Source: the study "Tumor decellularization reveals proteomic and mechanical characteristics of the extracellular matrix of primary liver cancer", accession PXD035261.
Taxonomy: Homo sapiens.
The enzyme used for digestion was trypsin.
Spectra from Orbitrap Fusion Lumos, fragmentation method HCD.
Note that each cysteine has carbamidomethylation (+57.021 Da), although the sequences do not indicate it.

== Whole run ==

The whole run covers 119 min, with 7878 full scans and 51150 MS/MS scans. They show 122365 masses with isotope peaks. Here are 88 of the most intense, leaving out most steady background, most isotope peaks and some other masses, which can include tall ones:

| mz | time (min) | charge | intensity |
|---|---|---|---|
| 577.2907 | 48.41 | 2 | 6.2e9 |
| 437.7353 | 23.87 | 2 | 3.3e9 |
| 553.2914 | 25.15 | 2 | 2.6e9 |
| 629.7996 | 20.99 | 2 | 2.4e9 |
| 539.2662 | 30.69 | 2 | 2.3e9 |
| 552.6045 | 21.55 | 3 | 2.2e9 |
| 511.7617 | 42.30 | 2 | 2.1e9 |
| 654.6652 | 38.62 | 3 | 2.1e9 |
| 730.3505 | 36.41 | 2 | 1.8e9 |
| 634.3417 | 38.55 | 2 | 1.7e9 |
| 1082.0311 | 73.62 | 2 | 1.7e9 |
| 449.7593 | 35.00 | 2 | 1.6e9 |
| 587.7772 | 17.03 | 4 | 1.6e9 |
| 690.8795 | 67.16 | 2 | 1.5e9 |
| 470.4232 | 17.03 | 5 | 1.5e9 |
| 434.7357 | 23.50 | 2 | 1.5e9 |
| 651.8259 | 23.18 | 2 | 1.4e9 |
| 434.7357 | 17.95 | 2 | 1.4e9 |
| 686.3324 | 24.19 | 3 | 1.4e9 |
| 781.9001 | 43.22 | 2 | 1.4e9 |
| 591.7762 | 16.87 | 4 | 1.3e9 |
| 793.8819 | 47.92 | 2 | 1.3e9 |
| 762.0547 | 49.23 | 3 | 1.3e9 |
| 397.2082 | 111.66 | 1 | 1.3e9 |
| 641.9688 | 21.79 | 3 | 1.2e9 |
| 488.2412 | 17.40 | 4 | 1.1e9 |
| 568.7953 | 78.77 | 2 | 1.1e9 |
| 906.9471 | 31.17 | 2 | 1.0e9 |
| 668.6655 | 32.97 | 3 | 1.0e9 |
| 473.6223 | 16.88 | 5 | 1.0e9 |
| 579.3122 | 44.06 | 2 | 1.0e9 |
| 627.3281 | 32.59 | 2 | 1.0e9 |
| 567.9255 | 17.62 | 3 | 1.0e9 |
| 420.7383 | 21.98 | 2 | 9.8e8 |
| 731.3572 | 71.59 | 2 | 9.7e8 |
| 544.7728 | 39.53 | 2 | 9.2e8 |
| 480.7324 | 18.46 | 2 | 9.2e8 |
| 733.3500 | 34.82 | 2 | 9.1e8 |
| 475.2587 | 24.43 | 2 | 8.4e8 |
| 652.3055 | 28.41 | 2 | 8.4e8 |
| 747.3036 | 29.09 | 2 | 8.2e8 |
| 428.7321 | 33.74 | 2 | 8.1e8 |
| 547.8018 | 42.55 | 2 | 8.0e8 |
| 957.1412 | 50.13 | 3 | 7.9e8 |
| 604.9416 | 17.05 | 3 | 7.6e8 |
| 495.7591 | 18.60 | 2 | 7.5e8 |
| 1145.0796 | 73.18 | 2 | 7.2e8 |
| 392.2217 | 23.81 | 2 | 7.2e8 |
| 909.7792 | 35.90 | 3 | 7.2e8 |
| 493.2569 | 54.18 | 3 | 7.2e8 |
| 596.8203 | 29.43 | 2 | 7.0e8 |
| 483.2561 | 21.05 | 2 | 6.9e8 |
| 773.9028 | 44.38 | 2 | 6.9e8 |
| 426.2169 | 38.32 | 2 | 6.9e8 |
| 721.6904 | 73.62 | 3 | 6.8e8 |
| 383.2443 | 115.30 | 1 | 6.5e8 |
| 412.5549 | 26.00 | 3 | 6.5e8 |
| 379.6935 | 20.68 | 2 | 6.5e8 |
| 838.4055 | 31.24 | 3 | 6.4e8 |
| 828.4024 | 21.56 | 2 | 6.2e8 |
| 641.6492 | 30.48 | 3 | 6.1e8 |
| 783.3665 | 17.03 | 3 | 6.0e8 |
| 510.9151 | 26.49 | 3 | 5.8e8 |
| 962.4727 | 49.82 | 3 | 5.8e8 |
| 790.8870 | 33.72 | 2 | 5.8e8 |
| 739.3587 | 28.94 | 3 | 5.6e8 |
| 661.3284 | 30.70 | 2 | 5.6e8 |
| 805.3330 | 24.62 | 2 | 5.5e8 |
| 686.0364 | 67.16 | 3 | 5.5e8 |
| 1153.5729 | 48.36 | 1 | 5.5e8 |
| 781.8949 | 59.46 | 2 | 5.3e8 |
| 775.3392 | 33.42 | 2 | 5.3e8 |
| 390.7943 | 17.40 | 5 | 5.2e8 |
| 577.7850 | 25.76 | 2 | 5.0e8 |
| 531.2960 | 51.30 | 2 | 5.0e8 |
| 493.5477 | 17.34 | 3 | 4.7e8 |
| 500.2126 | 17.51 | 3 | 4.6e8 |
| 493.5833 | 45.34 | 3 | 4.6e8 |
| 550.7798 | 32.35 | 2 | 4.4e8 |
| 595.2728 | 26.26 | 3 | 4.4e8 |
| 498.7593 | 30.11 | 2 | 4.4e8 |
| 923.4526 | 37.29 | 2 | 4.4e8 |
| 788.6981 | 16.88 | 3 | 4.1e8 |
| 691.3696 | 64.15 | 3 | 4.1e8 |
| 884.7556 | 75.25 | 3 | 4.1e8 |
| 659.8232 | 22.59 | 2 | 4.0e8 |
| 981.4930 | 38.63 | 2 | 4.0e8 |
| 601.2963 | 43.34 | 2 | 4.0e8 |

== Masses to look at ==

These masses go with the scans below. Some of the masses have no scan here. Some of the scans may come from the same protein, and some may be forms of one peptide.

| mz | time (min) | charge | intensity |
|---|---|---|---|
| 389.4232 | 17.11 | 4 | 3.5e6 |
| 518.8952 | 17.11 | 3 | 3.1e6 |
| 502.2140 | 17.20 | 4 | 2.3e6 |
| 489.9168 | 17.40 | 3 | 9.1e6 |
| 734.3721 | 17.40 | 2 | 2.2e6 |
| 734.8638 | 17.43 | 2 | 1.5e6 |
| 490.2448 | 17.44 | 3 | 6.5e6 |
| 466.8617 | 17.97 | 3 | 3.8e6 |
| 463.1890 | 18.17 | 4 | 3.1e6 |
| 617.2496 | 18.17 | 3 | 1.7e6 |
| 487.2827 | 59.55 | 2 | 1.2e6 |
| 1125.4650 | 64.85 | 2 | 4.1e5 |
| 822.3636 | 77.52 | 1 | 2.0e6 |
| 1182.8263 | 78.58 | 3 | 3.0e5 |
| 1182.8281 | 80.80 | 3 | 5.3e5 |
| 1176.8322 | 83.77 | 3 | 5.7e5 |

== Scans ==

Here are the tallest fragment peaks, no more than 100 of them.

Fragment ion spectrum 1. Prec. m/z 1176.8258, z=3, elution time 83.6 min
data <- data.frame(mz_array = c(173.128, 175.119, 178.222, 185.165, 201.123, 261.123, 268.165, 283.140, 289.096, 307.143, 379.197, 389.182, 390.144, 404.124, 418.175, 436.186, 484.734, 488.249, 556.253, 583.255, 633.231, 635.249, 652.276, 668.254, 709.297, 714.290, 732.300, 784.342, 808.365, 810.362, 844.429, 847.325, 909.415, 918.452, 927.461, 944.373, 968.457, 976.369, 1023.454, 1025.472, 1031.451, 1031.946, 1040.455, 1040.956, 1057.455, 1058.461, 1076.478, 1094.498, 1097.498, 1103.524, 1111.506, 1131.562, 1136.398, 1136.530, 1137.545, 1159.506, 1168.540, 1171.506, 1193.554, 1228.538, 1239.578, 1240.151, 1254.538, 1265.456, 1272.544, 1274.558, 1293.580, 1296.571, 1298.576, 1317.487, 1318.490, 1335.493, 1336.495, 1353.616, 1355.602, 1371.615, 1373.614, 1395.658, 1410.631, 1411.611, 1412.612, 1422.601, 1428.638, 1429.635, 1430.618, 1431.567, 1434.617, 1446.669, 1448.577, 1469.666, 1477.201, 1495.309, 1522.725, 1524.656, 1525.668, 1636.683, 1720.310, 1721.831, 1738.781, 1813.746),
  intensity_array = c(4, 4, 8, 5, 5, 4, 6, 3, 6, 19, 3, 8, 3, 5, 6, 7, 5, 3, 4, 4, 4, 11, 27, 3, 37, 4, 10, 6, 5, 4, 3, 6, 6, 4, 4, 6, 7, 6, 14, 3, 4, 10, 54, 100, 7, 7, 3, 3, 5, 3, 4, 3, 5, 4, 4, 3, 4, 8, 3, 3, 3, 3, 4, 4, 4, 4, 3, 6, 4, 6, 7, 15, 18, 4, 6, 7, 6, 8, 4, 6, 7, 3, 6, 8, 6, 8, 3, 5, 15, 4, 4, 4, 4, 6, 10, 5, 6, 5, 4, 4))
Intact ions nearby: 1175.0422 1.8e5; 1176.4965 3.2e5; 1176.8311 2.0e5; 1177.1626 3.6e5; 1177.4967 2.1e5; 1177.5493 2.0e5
Proposed sequence: TGACQDVDECQAIPGLCQGGN(-nh3)CINTVGSFECK (20%); TGACQDVDECQAIPGLCQ(-nh3)GGNCINTVGSFECK (10%); TGACQDVDECQAIPGLCQGGNCIN(-nh3)TVGSFECK (5%); other (65%)
The site of the modification is ambiguous.
Identified fragments, taking the likeliest candidate:
y2	307.143
y3	436.186
y4	583.255
y12	1411.611
y16	1813.746
y19++	1040.956
y20++	1097.498
b4	390.144
b6	633.231
b7	732.300
b8	847.325
b9	976.369
b10	1136.398
b12	1335.493
b13	1448.577
y3-H2O	418.175
y5-H2O	652.276
y6-H2O	709.297
y7-H2O	808.365
y8-H2O	909.415
y9-H2O	1023.454
y11-H2O	1296.571
y15-NH3	1636.683
y19-H2O++	1031.946
b7-H2O	714.290
b12-H2O	1317.487
int(TV-CO)	173.128
int(TV)	201.123
int(IPG)	268.165
int(CQ)	289.096
int(CQD)	404.124
int(PGLCQ)	556.253
b12-H2O M+1	1318.490
b12 M+1	1336.495
y12 M+1	1412.612

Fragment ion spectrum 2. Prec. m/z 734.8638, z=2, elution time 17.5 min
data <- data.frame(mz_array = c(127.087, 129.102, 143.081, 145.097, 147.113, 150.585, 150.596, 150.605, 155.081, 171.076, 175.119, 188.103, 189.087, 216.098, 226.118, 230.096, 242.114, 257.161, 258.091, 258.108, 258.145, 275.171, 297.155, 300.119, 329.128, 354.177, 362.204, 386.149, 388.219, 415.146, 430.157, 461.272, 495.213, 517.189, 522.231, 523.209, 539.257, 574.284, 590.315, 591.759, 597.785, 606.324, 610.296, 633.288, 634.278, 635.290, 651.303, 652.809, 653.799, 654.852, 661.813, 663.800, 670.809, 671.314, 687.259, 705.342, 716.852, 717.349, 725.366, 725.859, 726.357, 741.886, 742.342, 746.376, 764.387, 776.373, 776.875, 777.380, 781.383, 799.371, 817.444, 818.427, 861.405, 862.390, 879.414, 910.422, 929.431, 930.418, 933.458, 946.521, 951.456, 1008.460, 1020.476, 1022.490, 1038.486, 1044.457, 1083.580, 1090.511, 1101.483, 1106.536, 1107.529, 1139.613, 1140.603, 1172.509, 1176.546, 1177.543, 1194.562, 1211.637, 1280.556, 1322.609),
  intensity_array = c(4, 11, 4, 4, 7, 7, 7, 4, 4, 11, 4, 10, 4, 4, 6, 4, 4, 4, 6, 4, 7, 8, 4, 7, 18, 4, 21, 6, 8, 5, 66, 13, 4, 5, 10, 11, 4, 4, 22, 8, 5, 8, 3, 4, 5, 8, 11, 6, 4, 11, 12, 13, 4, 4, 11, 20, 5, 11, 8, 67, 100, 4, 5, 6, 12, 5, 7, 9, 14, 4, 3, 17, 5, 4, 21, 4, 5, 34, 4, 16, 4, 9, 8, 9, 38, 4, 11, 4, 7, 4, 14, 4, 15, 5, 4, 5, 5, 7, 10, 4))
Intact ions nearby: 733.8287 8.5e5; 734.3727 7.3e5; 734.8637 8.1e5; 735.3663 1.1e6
Proposed sequence: CPAGHKLN(deam)EVSQK (99%)
Identified fragments:
y1	147.113
y2	275.171
y3	362.204
y4	461.272
y5	590.315
y6	705.342
y7	818.427
y8	946.521
y9	1083.580
y10	1140.603
y11	1211.637
y11++	606.324
y12++	654.852
b2	258.091
b3	329.128
b4	386.149
b5	523.209
b6	651.303
b7	764.387
b8	879.414
b9	1008.460
b10	1107.529
b11	1194.562
b11++	597.785
b12	1322.609
b12++	661.813
y1-H2O	129.102
y2-H2O	257.161
y2-NH3	258.145
b6-H2O	633.288
b6-NH3	634.278
b7-H2O	746.376
b8-H2O	861.405
b8-NH3	862.390
b11-H2O	1176.546
b12-H2O++	652.809
a2	230.096
a5	495.213
precursor-H2O++	725.859
precursor-NH3++	726.357
int(SQ-CO)	188.103
int(SQ)	216.098
int(PAG)	226.118
b11-H2O M+1	1177.543

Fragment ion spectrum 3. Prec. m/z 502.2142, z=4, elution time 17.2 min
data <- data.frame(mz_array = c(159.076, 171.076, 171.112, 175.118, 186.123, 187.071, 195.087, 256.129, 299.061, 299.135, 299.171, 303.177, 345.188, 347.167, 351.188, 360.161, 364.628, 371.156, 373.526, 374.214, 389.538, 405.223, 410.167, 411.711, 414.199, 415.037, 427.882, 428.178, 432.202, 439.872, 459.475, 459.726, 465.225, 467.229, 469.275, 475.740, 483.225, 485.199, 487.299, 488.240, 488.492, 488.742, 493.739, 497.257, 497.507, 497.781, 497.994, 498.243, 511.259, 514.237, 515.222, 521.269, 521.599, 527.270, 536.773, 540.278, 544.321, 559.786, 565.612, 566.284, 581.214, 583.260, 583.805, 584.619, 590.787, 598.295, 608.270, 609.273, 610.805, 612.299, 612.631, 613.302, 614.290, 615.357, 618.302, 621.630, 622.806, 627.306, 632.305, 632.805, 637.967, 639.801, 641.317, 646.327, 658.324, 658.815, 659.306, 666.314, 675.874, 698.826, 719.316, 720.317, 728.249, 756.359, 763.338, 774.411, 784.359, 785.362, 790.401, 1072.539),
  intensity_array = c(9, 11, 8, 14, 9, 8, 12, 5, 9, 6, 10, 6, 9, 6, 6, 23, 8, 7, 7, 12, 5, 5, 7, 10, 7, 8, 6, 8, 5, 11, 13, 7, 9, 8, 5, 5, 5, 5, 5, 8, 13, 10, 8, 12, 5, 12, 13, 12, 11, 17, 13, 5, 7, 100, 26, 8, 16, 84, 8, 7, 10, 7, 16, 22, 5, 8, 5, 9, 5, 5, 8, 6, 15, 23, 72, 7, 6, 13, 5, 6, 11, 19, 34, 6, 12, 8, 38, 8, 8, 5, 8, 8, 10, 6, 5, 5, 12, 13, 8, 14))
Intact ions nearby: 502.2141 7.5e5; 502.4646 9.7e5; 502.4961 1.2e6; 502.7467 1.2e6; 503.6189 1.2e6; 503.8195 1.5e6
Proposed sequence: GHPCEM(ox)CPAQPHPCRR (95%)
Identified fragments:
y1	175.118
y6++	411.711
y7++	475.740
y8++	511.259
y9++	559.786
y9+++	373.526
y10++	639.801
b2	195.087
b5	581.214
b6	728.249
b6++	364.628
y7-NH3++	467.229

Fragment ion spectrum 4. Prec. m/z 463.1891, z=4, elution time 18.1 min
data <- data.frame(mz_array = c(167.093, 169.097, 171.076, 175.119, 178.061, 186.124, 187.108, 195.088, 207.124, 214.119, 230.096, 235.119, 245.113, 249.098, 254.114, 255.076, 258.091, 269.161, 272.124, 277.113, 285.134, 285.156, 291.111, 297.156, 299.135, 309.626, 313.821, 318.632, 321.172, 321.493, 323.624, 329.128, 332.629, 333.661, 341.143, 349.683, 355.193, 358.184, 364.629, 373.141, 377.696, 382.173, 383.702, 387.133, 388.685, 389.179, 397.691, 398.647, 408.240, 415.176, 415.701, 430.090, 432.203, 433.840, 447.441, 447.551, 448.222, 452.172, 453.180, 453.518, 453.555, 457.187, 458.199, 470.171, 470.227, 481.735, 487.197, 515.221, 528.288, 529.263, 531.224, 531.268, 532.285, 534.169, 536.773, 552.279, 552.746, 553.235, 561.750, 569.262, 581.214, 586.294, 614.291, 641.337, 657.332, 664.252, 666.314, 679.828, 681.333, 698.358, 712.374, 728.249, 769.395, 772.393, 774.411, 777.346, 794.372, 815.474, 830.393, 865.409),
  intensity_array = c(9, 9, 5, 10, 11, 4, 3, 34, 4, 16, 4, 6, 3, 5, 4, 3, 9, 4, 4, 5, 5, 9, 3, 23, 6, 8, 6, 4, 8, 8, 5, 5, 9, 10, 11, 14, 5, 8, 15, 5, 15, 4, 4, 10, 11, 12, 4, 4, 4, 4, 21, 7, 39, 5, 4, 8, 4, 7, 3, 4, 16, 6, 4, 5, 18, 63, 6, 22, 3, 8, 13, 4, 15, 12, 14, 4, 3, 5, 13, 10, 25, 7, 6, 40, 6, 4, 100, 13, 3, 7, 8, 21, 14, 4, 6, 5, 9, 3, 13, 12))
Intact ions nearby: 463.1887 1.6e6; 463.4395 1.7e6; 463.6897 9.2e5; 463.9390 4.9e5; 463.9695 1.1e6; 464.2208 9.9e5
Compared with scan 3, the neutral mass is about 156.10 Da lighter. The peaks in common include that scan's b2, b5, b6, b6++ and y1. Shifted by that mass, divided by the ion's charge: that scan's y6++ to 333.661 (y5++ here), y7++ to 397.691 (y6++ here), y9++ to 481.735 (y8++ here), y9+++ to 321.493 (y8+++ here), y10++ to 561.750 (y9++ here).
Proposed sequence: GHPCEM(ox)CPAQPHPCR (99%)
Identified fragments:
y1	175.119
y3	432.203
y4	569.262
y4++	285.134
y5	666.314
y5++	333.661
y6	794.372
y6++	397.691
y7	865.409
y8++	481.735
y8+++	321.493
y9++	561.750
b2	195.088
b4	452.172
b5	581.214
b5++	291.111
b6	728.249
b6++	364.629
y3-NH3	415.176
y6-NH3	777.346
y6-NH3++	389.179
y9-NH3++	553.235
b6-CH4SO	664.252
a2	167.093
int(PA)	169.097
int(HP-CO)	207.124
int(PC-CO)	230.096
int(HP)	235.119
int(PC)	258.091
int(PAQ)	297.156
int(CPA)	329.128
int(PCE)	387.133
int(CPAQ)	457.187
int(PAQPH)	531.268
int(PCEM(ox))	534.169

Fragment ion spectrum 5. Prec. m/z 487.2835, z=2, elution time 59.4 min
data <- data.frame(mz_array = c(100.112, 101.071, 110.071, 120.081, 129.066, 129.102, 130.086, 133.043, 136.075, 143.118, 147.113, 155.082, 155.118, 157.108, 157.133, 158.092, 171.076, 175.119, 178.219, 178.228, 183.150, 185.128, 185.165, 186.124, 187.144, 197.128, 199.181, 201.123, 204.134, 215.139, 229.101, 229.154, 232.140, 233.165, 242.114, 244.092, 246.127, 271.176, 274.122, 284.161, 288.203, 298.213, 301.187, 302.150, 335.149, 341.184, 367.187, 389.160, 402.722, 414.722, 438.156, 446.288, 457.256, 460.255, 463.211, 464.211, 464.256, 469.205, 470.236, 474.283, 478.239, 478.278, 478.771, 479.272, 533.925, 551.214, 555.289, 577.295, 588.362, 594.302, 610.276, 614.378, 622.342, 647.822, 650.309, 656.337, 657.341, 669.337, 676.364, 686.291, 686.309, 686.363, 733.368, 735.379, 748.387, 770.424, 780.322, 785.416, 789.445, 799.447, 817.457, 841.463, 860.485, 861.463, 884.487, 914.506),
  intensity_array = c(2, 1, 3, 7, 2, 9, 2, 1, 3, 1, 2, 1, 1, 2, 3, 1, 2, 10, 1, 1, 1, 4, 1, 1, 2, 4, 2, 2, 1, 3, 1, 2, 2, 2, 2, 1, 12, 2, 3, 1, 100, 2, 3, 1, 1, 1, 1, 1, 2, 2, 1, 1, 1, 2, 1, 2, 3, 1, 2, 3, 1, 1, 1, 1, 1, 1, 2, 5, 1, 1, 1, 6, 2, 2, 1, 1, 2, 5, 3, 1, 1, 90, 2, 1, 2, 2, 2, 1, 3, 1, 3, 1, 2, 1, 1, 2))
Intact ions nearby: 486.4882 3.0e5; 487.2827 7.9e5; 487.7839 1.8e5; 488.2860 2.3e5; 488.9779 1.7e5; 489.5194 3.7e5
Proposed sequence: RGFIPN(deam)IR (85%); other (15%)
Identified fragments:
y1	175.119
y2	288.203
y7	817.457
b4	474.283
b6	686.363
b7	799.447
y1-H2O	157.108
y1-NH3	158.092
y2-NH3	271.176
b4-NH3	457.256
b6-NH3	669.337
a4	446.288
precursor-H2O++	478.278
precursor-NH3++	478.771
immonium F	120.081
precursor-NH3++ M+1	479.272

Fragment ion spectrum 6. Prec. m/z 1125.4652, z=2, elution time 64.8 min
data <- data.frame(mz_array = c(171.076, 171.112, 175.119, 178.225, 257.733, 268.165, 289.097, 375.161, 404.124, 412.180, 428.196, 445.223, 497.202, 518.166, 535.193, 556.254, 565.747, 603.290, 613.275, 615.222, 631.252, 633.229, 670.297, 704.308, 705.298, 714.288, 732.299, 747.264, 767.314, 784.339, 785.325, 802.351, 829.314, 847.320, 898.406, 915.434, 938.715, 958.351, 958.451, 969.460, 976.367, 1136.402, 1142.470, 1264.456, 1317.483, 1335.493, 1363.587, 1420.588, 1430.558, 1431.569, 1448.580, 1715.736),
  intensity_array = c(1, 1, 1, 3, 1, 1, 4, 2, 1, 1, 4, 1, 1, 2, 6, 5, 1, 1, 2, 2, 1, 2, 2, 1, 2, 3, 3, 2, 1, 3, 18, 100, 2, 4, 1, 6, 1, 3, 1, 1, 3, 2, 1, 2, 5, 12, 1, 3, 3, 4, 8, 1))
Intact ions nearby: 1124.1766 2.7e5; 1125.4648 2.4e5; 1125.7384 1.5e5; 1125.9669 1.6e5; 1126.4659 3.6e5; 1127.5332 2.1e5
Proposed sequence: TGACQDVDECQAIPGLCQGGN (50%); TGACQDVDECQAIPGICQGGN (50%)
I/L variants: identical fragment masses.
Identified fragments, taking the likeliest candidate:
y4	375.161
y5	535.193
y7	705.298
y8	802.351
y9	915.434
b6	633.229
b7	732.299
b8	847.320
b9	976.367
b10	1136.402
b11	1264.456
b12	1335.493
b13	1448.580
b16	1715.736
y5-NH3	518.166
y6-NH3	631.252
y8-NH3	785.325
y9-NH3	898.406
b6-H2O	615.222
b7-H2O	714.288
b8-H2O	829.314
b9-H2O	958.351
b12-H2O	1317.483
b13-H2O	1430.558
a13	1420.588
int(GL)	171.112
int(IPG)	268.165
int(CQ)	289.097
int(CQD)	404.124
int(PGLC)	428.196
int(PGLCQ)	556.254
int(PGLCQG)	613.275
b13-H2O M+1	1431.569

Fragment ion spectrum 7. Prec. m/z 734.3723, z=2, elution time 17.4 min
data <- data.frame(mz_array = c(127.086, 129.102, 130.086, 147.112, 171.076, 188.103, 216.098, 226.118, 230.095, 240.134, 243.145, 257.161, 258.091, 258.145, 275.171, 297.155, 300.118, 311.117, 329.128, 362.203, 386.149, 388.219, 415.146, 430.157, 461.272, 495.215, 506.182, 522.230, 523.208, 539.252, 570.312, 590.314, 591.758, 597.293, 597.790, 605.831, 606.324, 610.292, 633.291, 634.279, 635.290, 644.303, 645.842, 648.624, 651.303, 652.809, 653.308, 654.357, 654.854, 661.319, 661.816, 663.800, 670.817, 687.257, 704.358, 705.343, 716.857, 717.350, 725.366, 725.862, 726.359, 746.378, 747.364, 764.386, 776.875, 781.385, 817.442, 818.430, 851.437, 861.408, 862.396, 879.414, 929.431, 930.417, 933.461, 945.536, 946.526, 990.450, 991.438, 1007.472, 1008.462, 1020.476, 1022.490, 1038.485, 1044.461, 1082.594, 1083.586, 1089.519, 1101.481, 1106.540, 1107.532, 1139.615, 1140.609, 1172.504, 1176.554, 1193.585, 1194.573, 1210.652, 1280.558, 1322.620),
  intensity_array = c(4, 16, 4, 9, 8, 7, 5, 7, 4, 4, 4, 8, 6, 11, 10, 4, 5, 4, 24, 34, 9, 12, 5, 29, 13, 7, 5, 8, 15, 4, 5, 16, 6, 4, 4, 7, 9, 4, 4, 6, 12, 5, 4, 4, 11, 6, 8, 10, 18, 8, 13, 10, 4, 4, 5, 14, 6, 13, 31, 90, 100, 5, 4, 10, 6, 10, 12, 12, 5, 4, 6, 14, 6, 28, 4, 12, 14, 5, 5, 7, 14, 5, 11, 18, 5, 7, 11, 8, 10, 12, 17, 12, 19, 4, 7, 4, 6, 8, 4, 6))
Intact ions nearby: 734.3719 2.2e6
Against scan 2, the neutral mass is about 0.98 Da lighter. Recurring here: that scan's b5, b6, b7, y1, y2, y3, y4 and y5. Shifted by that mass, divided by the ion's charge: that scan's b9 to 1007.472, b10 to 1106.540, b11++ to 597.293, b12++ to 661.319, y6 to 704.358.
Proposed sequence: CPAGHKLNEVSQK (99%)
Identified fragments:
y1	147.112
y2	275.171
y3	362.203
y4	461.272
y5	590.314
y6	704.358
y7	817.442
y8	945.536
y9	1082.594
y10	1139.615
y10++	570.312
y11	1210.652
y11++	605.831
y12++	654.357
b2	258.091
b3	329.128
b4	386.149
b5	523.208
b6	651.303
b7	764.386
b9	1007.472
b10	1106.540
b11++	597.293
b12++	661.319
y1-H2O	129.102
y1-NH3	130.086
y2-H2O	257.161
y2-NH3	258.145
y12-NH3++	645.842
b3-H2O	311.117
b6-H2O	633.291
b6-NH3	634.279
b7-H2O	746.378
b7-NH3	747.364
b8-NH3	861.408
b9-NH3	990.450
b10-NH3	1089.519
b11-NH3	1176.554
b12-NH3++	652.809
a2	230.095
a5	495.215
precursor-H2O++	725.366
precursor-NH3++	725.862
int(SQ-CO)	188.103
int(SQ)	216.098
int(PAG)	226.118
b11++ M+1	597.790
b12-NH3++ M+1	653.308
b12++ M+1	661.816
precursor-NH3++ M+1	726.359

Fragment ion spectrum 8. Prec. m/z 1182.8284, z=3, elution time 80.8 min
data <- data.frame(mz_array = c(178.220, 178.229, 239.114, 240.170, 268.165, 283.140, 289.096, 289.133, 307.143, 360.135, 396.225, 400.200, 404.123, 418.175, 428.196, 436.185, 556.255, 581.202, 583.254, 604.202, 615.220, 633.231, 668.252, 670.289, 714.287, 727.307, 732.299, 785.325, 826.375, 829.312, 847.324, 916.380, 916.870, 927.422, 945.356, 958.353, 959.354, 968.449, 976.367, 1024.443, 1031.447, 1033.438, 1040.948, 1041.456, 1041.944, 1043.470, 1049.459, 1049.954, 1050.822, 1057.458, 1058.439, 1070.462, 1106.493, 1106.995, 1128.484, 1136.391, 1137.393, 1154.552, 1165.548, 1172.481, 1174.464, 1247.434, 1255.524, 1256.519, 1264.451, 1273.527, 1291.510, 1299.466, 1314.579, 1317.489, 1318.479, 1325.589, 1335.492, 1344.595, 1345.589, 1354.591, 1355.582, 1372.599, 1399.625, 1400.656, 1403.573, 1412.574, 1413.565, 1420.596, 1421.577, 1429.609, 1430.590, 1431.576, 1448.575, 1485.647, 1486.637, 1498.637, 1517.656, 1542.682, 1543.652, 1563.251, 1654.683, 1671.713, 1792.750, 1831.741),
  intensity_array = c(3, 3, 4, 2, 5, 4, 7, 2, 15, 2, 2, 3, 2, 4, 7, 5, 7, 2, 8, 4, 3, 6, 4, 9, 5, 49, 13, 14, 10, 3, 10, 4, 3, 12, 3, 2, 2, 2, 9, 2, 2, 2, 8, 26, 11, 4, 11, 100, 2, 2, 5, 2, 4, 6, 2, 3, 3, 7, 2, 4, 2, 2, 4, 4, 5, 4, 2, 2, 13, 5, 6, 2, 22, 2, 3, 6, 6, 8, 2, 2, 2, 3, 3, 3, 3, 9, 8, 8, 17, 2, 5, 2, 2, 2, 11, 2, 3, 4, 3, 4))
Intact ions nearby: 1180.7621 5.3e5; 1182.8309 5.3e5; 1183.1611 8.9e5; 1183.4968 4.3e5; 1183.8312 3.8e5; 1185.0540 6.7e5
Proposed sequence: TGACQDVDECQAIPGLCQGGN(deam)CINTVGSFECK (99%)
Identified fragments:
y2	307.143
y3	436.185
y4	583.254
y5	670.289
y6	727.307
y7	826.375
y8	927.422
y10	1154.552
y11	1314.579
y12	1429.609
y13	1486.637
y14	1543.652
y15	1671.713
y16	1831.741
y16++	916.380
y19++	1049.954
y20++	1106.493
b6	633.231
b7	732.299
b8	847.324
b9	976.367
b10	1136.391
b11	1264.451
b12	1335.492
b13	1448.575
y2-H2O	289.133
y3-H2O	418.175
y9-NH3	1024.443
y12-NH3	1412.574
y15-NH3	1654.683
y19-H2O++	1040.948
b6-H2O	615.220
b7-H2O	714.287
b8-H2O	829.312
b9-H2O	958.353
b11-NH3	1247.434
b12-H2O	1317.489
int(IPG)	268.165
int(CQ)	289.096
int(ACQ)	360.135
int(CQD)	404.123
int(PGLC)	428.196
int(PGLCQ)	556.255
b9-H2O M+1	959.354
y20++ M+1	1106.995
b10 M+1	1137.393

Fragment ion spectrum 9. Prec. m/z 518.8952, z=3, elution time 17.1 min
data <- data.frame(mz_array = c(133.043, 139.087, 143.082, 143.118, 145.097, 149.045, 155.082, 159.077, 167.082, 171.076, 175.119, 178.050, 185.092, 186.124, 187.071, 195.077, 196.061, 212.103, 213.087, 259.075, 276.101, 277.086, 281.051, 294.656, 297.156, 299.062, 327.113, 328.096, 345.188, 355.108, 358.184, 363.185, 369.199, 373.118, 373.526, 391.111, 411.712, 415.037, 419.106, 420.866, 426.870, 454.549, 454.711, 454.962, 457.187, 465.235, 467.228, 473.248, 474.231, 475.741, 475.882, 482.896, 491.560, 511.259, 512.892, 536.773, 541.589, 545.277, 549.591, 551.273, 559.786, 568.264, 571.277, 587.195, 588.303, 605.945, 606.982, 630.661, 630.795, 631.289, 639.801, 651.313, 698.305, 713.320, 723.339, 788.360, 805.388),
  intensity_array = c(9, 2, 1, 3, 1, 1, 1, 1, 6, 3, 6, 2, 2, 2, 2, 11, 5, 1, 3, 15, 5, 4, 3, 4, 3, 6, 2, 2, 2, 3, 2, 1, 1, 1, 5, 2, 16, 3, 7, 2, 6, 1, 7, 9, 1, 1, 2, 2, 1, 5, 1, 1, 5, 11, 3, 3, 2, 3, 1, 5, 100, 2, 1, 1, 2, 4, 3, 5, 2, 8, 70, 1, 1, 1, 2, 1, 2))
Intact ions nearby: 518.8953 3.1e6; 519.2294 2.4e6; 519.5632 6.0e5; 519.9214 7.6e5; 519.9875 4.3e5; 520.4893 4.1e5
Relative to scan 3, this peptide measures about 451.16 Da lighter. Recurring here: scan 3's y1, y6++, y7++, y8++, y9++, y9+++ and y10++. Moved by the same mass: scan 3's b6 to 277.086 (b2 here).
Proposed sequence: EM(ox)CPAQPHPCRR (99%)
Identified fragments:
y1	175.119
y4	588.303
y4++	294.656
y5++	363.185
y6++	411.712
y7++	475.741
y8++	511.259
y9++	559.786
y9+++	373.526
y10++	639.801
y10+++	426.870
y11++	713.320
y11+++	475.882
b2	277.086
y4-NH3	571.277
y6-NH3	805.388
y7-NH3++	467.228
y9-NH3++	551.273
y10-NH3++	631.289
b2-CH4SO	213.087
b2-H2O	259.075
b3-CH4SO	373.118
b3-H2O	419.106
b5-H2O	587.195
precursor-H2O+++	512.892
int(PAQ)	297.156
int(CPAQ)	457.187
immonium C(cam)	133.043

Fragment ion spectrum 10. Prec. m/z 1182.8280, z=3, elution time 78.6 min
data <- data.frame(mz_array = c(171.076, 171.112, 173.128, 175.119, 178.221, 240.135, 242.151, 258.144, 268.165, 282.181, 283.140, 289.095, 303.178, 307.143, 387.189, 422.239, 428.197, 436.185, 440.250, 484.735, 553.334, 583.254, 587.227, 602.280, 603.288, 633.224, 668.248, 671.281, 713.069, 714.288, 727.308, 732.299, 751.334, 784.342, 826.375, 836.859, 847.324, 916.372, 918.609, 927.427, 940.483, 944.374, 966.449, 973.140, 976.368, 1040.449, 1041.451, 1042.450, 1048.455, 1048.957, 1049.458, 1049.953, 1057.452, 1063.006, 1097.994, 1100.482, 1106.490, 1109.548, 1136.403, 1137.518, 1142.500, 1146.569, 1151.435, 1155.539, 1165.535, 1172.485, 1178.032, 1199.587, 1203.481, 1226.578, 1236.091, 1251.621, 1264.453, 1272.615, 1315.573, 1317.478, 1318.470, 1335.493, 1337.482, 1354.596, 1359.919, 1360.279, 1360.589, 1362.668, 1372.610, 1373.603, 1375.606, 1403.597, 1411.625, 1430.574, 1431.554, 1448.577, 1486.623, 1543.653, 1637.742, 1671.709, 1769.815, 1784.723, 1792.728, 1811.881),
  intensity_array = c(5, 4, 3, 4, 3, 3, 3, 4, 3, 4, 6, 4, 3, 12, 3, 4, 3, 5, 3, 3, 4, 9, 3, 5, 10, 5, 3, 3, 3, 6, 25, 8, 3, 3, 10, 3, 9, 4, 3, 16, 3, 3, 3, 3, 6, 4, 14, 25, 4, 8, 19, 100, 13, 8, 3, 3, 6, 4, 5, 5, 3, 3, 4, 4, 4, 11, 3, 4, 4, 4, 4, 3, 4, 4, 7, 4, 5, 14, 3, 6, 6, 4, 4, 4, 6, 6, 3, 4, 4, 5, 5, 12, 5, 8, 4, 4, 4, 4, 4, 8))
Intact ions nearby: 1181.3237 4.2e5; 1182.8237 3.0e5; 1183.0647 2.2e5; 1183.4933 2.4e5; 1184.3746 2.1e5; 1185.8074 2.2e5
The same precursor as scan 8, but 2 min earlier. A modification may sit on another residue here, which would move the fragments between the two sites. Shared peaks include that scan's y7, y8, y13, y14, y15, y16++, y19++ and y20++.
Proposed sequence: TGACQDVDECQAIPGLCQGGNCIN(deam)TVGSFECK (98%)
Identified fragments:
y2	307.143
y3	436.185
y4	583.254
y6	727.308
y7	826.375
y8	927.427
y9	1042.450
y10	1155.539
y11	1315.573
y13	1486.623
y14	1543.653
y15	1671.709
y16++	916.372
y19++	1049.953
y20++	1106.490
b6	633.224
b7	732.299
b8	847.324
b9	976.368
b10	1136.403
b11	1264.453
b12	1335.493
b13	1448.577
y10-H2O	1137.518
y19-NH3++	1041.451
b7-H2O	714.288
b12-H2O	1317.478
b12-NH3	1318.470
b13-H2O	1430.574
b13-NH3	1431.554
int(GL)	171.112
int(TVG-H2O)	240.135
int(TVG)	258.144
int(IPG)	268.165
int(AIP)	282.181
int(CQ)	289.095
int(PGLC)	428.197

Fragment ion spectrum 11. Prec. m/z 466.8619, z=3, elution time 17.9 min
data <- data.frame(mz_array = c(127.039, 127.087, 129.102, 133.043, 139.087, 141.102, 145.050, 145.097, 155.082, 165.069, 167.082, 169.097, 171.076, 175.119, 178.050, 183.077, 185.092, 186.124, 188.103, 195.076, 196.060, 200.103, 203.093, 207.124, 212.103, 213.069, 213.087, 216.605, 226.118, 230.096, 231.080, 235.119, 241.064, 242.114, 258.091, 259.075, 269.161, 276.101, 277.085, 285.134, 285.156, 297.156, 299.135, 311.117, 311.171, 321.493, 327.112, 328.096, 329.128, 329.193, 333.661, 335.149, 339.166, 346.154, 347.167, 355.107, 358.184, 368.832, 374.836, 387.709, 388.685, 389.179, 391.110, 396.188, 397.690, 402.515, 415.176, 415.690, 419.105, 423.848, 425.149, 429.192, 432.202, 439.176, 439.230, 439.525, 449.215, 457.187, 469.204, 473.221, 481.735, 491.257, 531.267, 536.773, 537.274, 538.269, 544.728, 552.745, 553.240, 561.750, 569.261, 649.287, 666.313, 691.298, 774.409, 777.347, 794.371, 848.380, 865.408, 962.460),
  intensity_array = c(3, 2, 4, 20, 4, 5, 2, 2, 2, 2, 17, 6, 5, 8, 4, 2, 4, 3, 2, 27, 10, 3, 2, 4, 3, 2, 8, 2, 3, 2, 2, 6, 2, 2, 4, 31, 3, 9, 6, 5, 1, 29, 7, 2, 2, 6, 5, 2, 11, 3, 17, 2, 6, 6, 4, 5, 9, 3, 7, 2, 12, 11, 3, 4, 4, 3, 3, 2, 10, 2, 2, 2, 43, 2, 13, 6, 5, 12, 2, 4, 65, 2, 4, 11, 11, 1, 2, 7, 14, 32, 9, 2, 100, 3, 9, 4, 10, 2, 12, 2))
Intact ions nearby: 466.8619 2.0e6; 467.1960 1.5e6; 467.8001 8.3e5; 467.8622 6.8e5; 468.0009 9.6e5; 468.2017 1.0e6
Compared with scan 9, this peptide measures about 156.10 Da lighter. Shared peaks include that scan's b2 and y1. Moved by the same mass, divided by the ion's charge: scan 9's y4 to 432.202 (y3 here), y4++ to 216.605 (y3++ here), y5++ to 285.134 (y4++ here), y6++ to 333.661 (y5++ here), y7++ to 397.690 (y6++ here).
Proposed sequence: EM(ox)CPAQPHPCR (99%)
Identified fragments:
y1	175.119
y2	335.149
y3	432.202
y3++	216.605
y4	569.261
y4++	285.134
y5	666.313
y5++	333.661
y6	794.371
y6++	397.690
y7	865.408
y8	962.460
y8++	481.735
y8+++	321.493
y9++	561.750
y9+++	374.836
y10+++	423.848
b2	277.085
y3-NH3	415.176
y5-NH3	649.287
y6-NH3	777.347
y6-NH3++	389.179
y7-NH3	848.380
y8-NH3++	473.221
y9-NH3++	553.240
b2-CH4SO	213.087
b2-H2O	259.075
b3-H2O	419.105
int(PA-CO)	141.102
int(PA)	169.097
int(AQ)	200.103
int(PH-CO)	207.124
int(QP)	226.118
int(CP-CO)	230.096
int(PH)	235.119
int(CP)	258.091
int(PAQ)	297.156
int(CPA)	329.128
int(CPAQ)	457.187
int(PAQPH)	531.267
immonium C(cam)	133.043

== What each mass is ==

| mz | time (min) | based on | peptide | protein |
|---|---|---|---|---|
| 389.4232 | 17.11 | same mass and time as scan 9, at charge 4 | EM(ox)CPAQPHPCRR | FBN1 |
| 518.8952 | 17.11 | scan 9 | EM(ox)CPAQPHPCRR | FBN1 |
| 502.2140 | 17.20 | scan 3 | GHPCEM(ox)CPAQPHPCRR | FBN1 |
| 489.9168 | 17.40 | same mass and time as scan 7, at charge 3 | CPAGHKLNEVSQK | FBN1 |
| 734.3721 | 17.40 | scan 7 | CPAGHKLNEVSQK | FBN1 |
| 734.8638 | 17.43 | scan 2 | CPAGHKLN(deam)EVSQK | FBN1 |
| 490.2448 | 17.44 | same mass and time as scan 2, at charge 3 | CPAGHKLN(deam)EVSQK | FBN1 |
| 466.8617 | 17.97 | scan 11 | EM(ox)CPAQPHPCR | FBN1 |
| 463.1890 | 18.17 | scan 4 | GHPCEM(ox)CPAQPHPCR | FBN1 |
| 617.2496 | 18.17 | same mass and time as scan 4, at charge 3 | GHPCEM(ox)CPAQPHPCR | FBN1 |
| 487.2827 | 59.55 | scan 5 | RGFIPN(deam)IR | FBN1 (or a close relative) |
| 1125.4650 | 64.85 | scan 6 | TGACQDVDECQAIPGLCQGGN (I or L uncertain) | FBN1 (or a close relative) |
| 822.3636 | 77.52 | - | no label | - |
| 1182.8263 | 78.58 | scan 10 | TGACQDVDECQAIPGLCQGGNCIN(deam)TVGSFECK | FBN1 |
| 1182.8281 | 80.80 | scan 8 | TGACQDVDECQAIPGLCQGGN(deam)CINTVGSFECK | FBN1 |
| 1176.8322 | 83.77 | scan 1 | TGACQDVDECQAIPGLCQGGN(-nh3)CINTVGSFECK (only a guess) | FBN1, if the peptide is right |

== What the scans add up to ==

- Scans 2, 3, 4, 5, 6, 7, 8, 9, 10 and 11: 8 peptides of Fibrillin-1 (FBN1, P35555). These scans cover residues 218-285 of its 2871 residues. 2 of the peptides could also come from a close relative. Scan 1 may belong here too.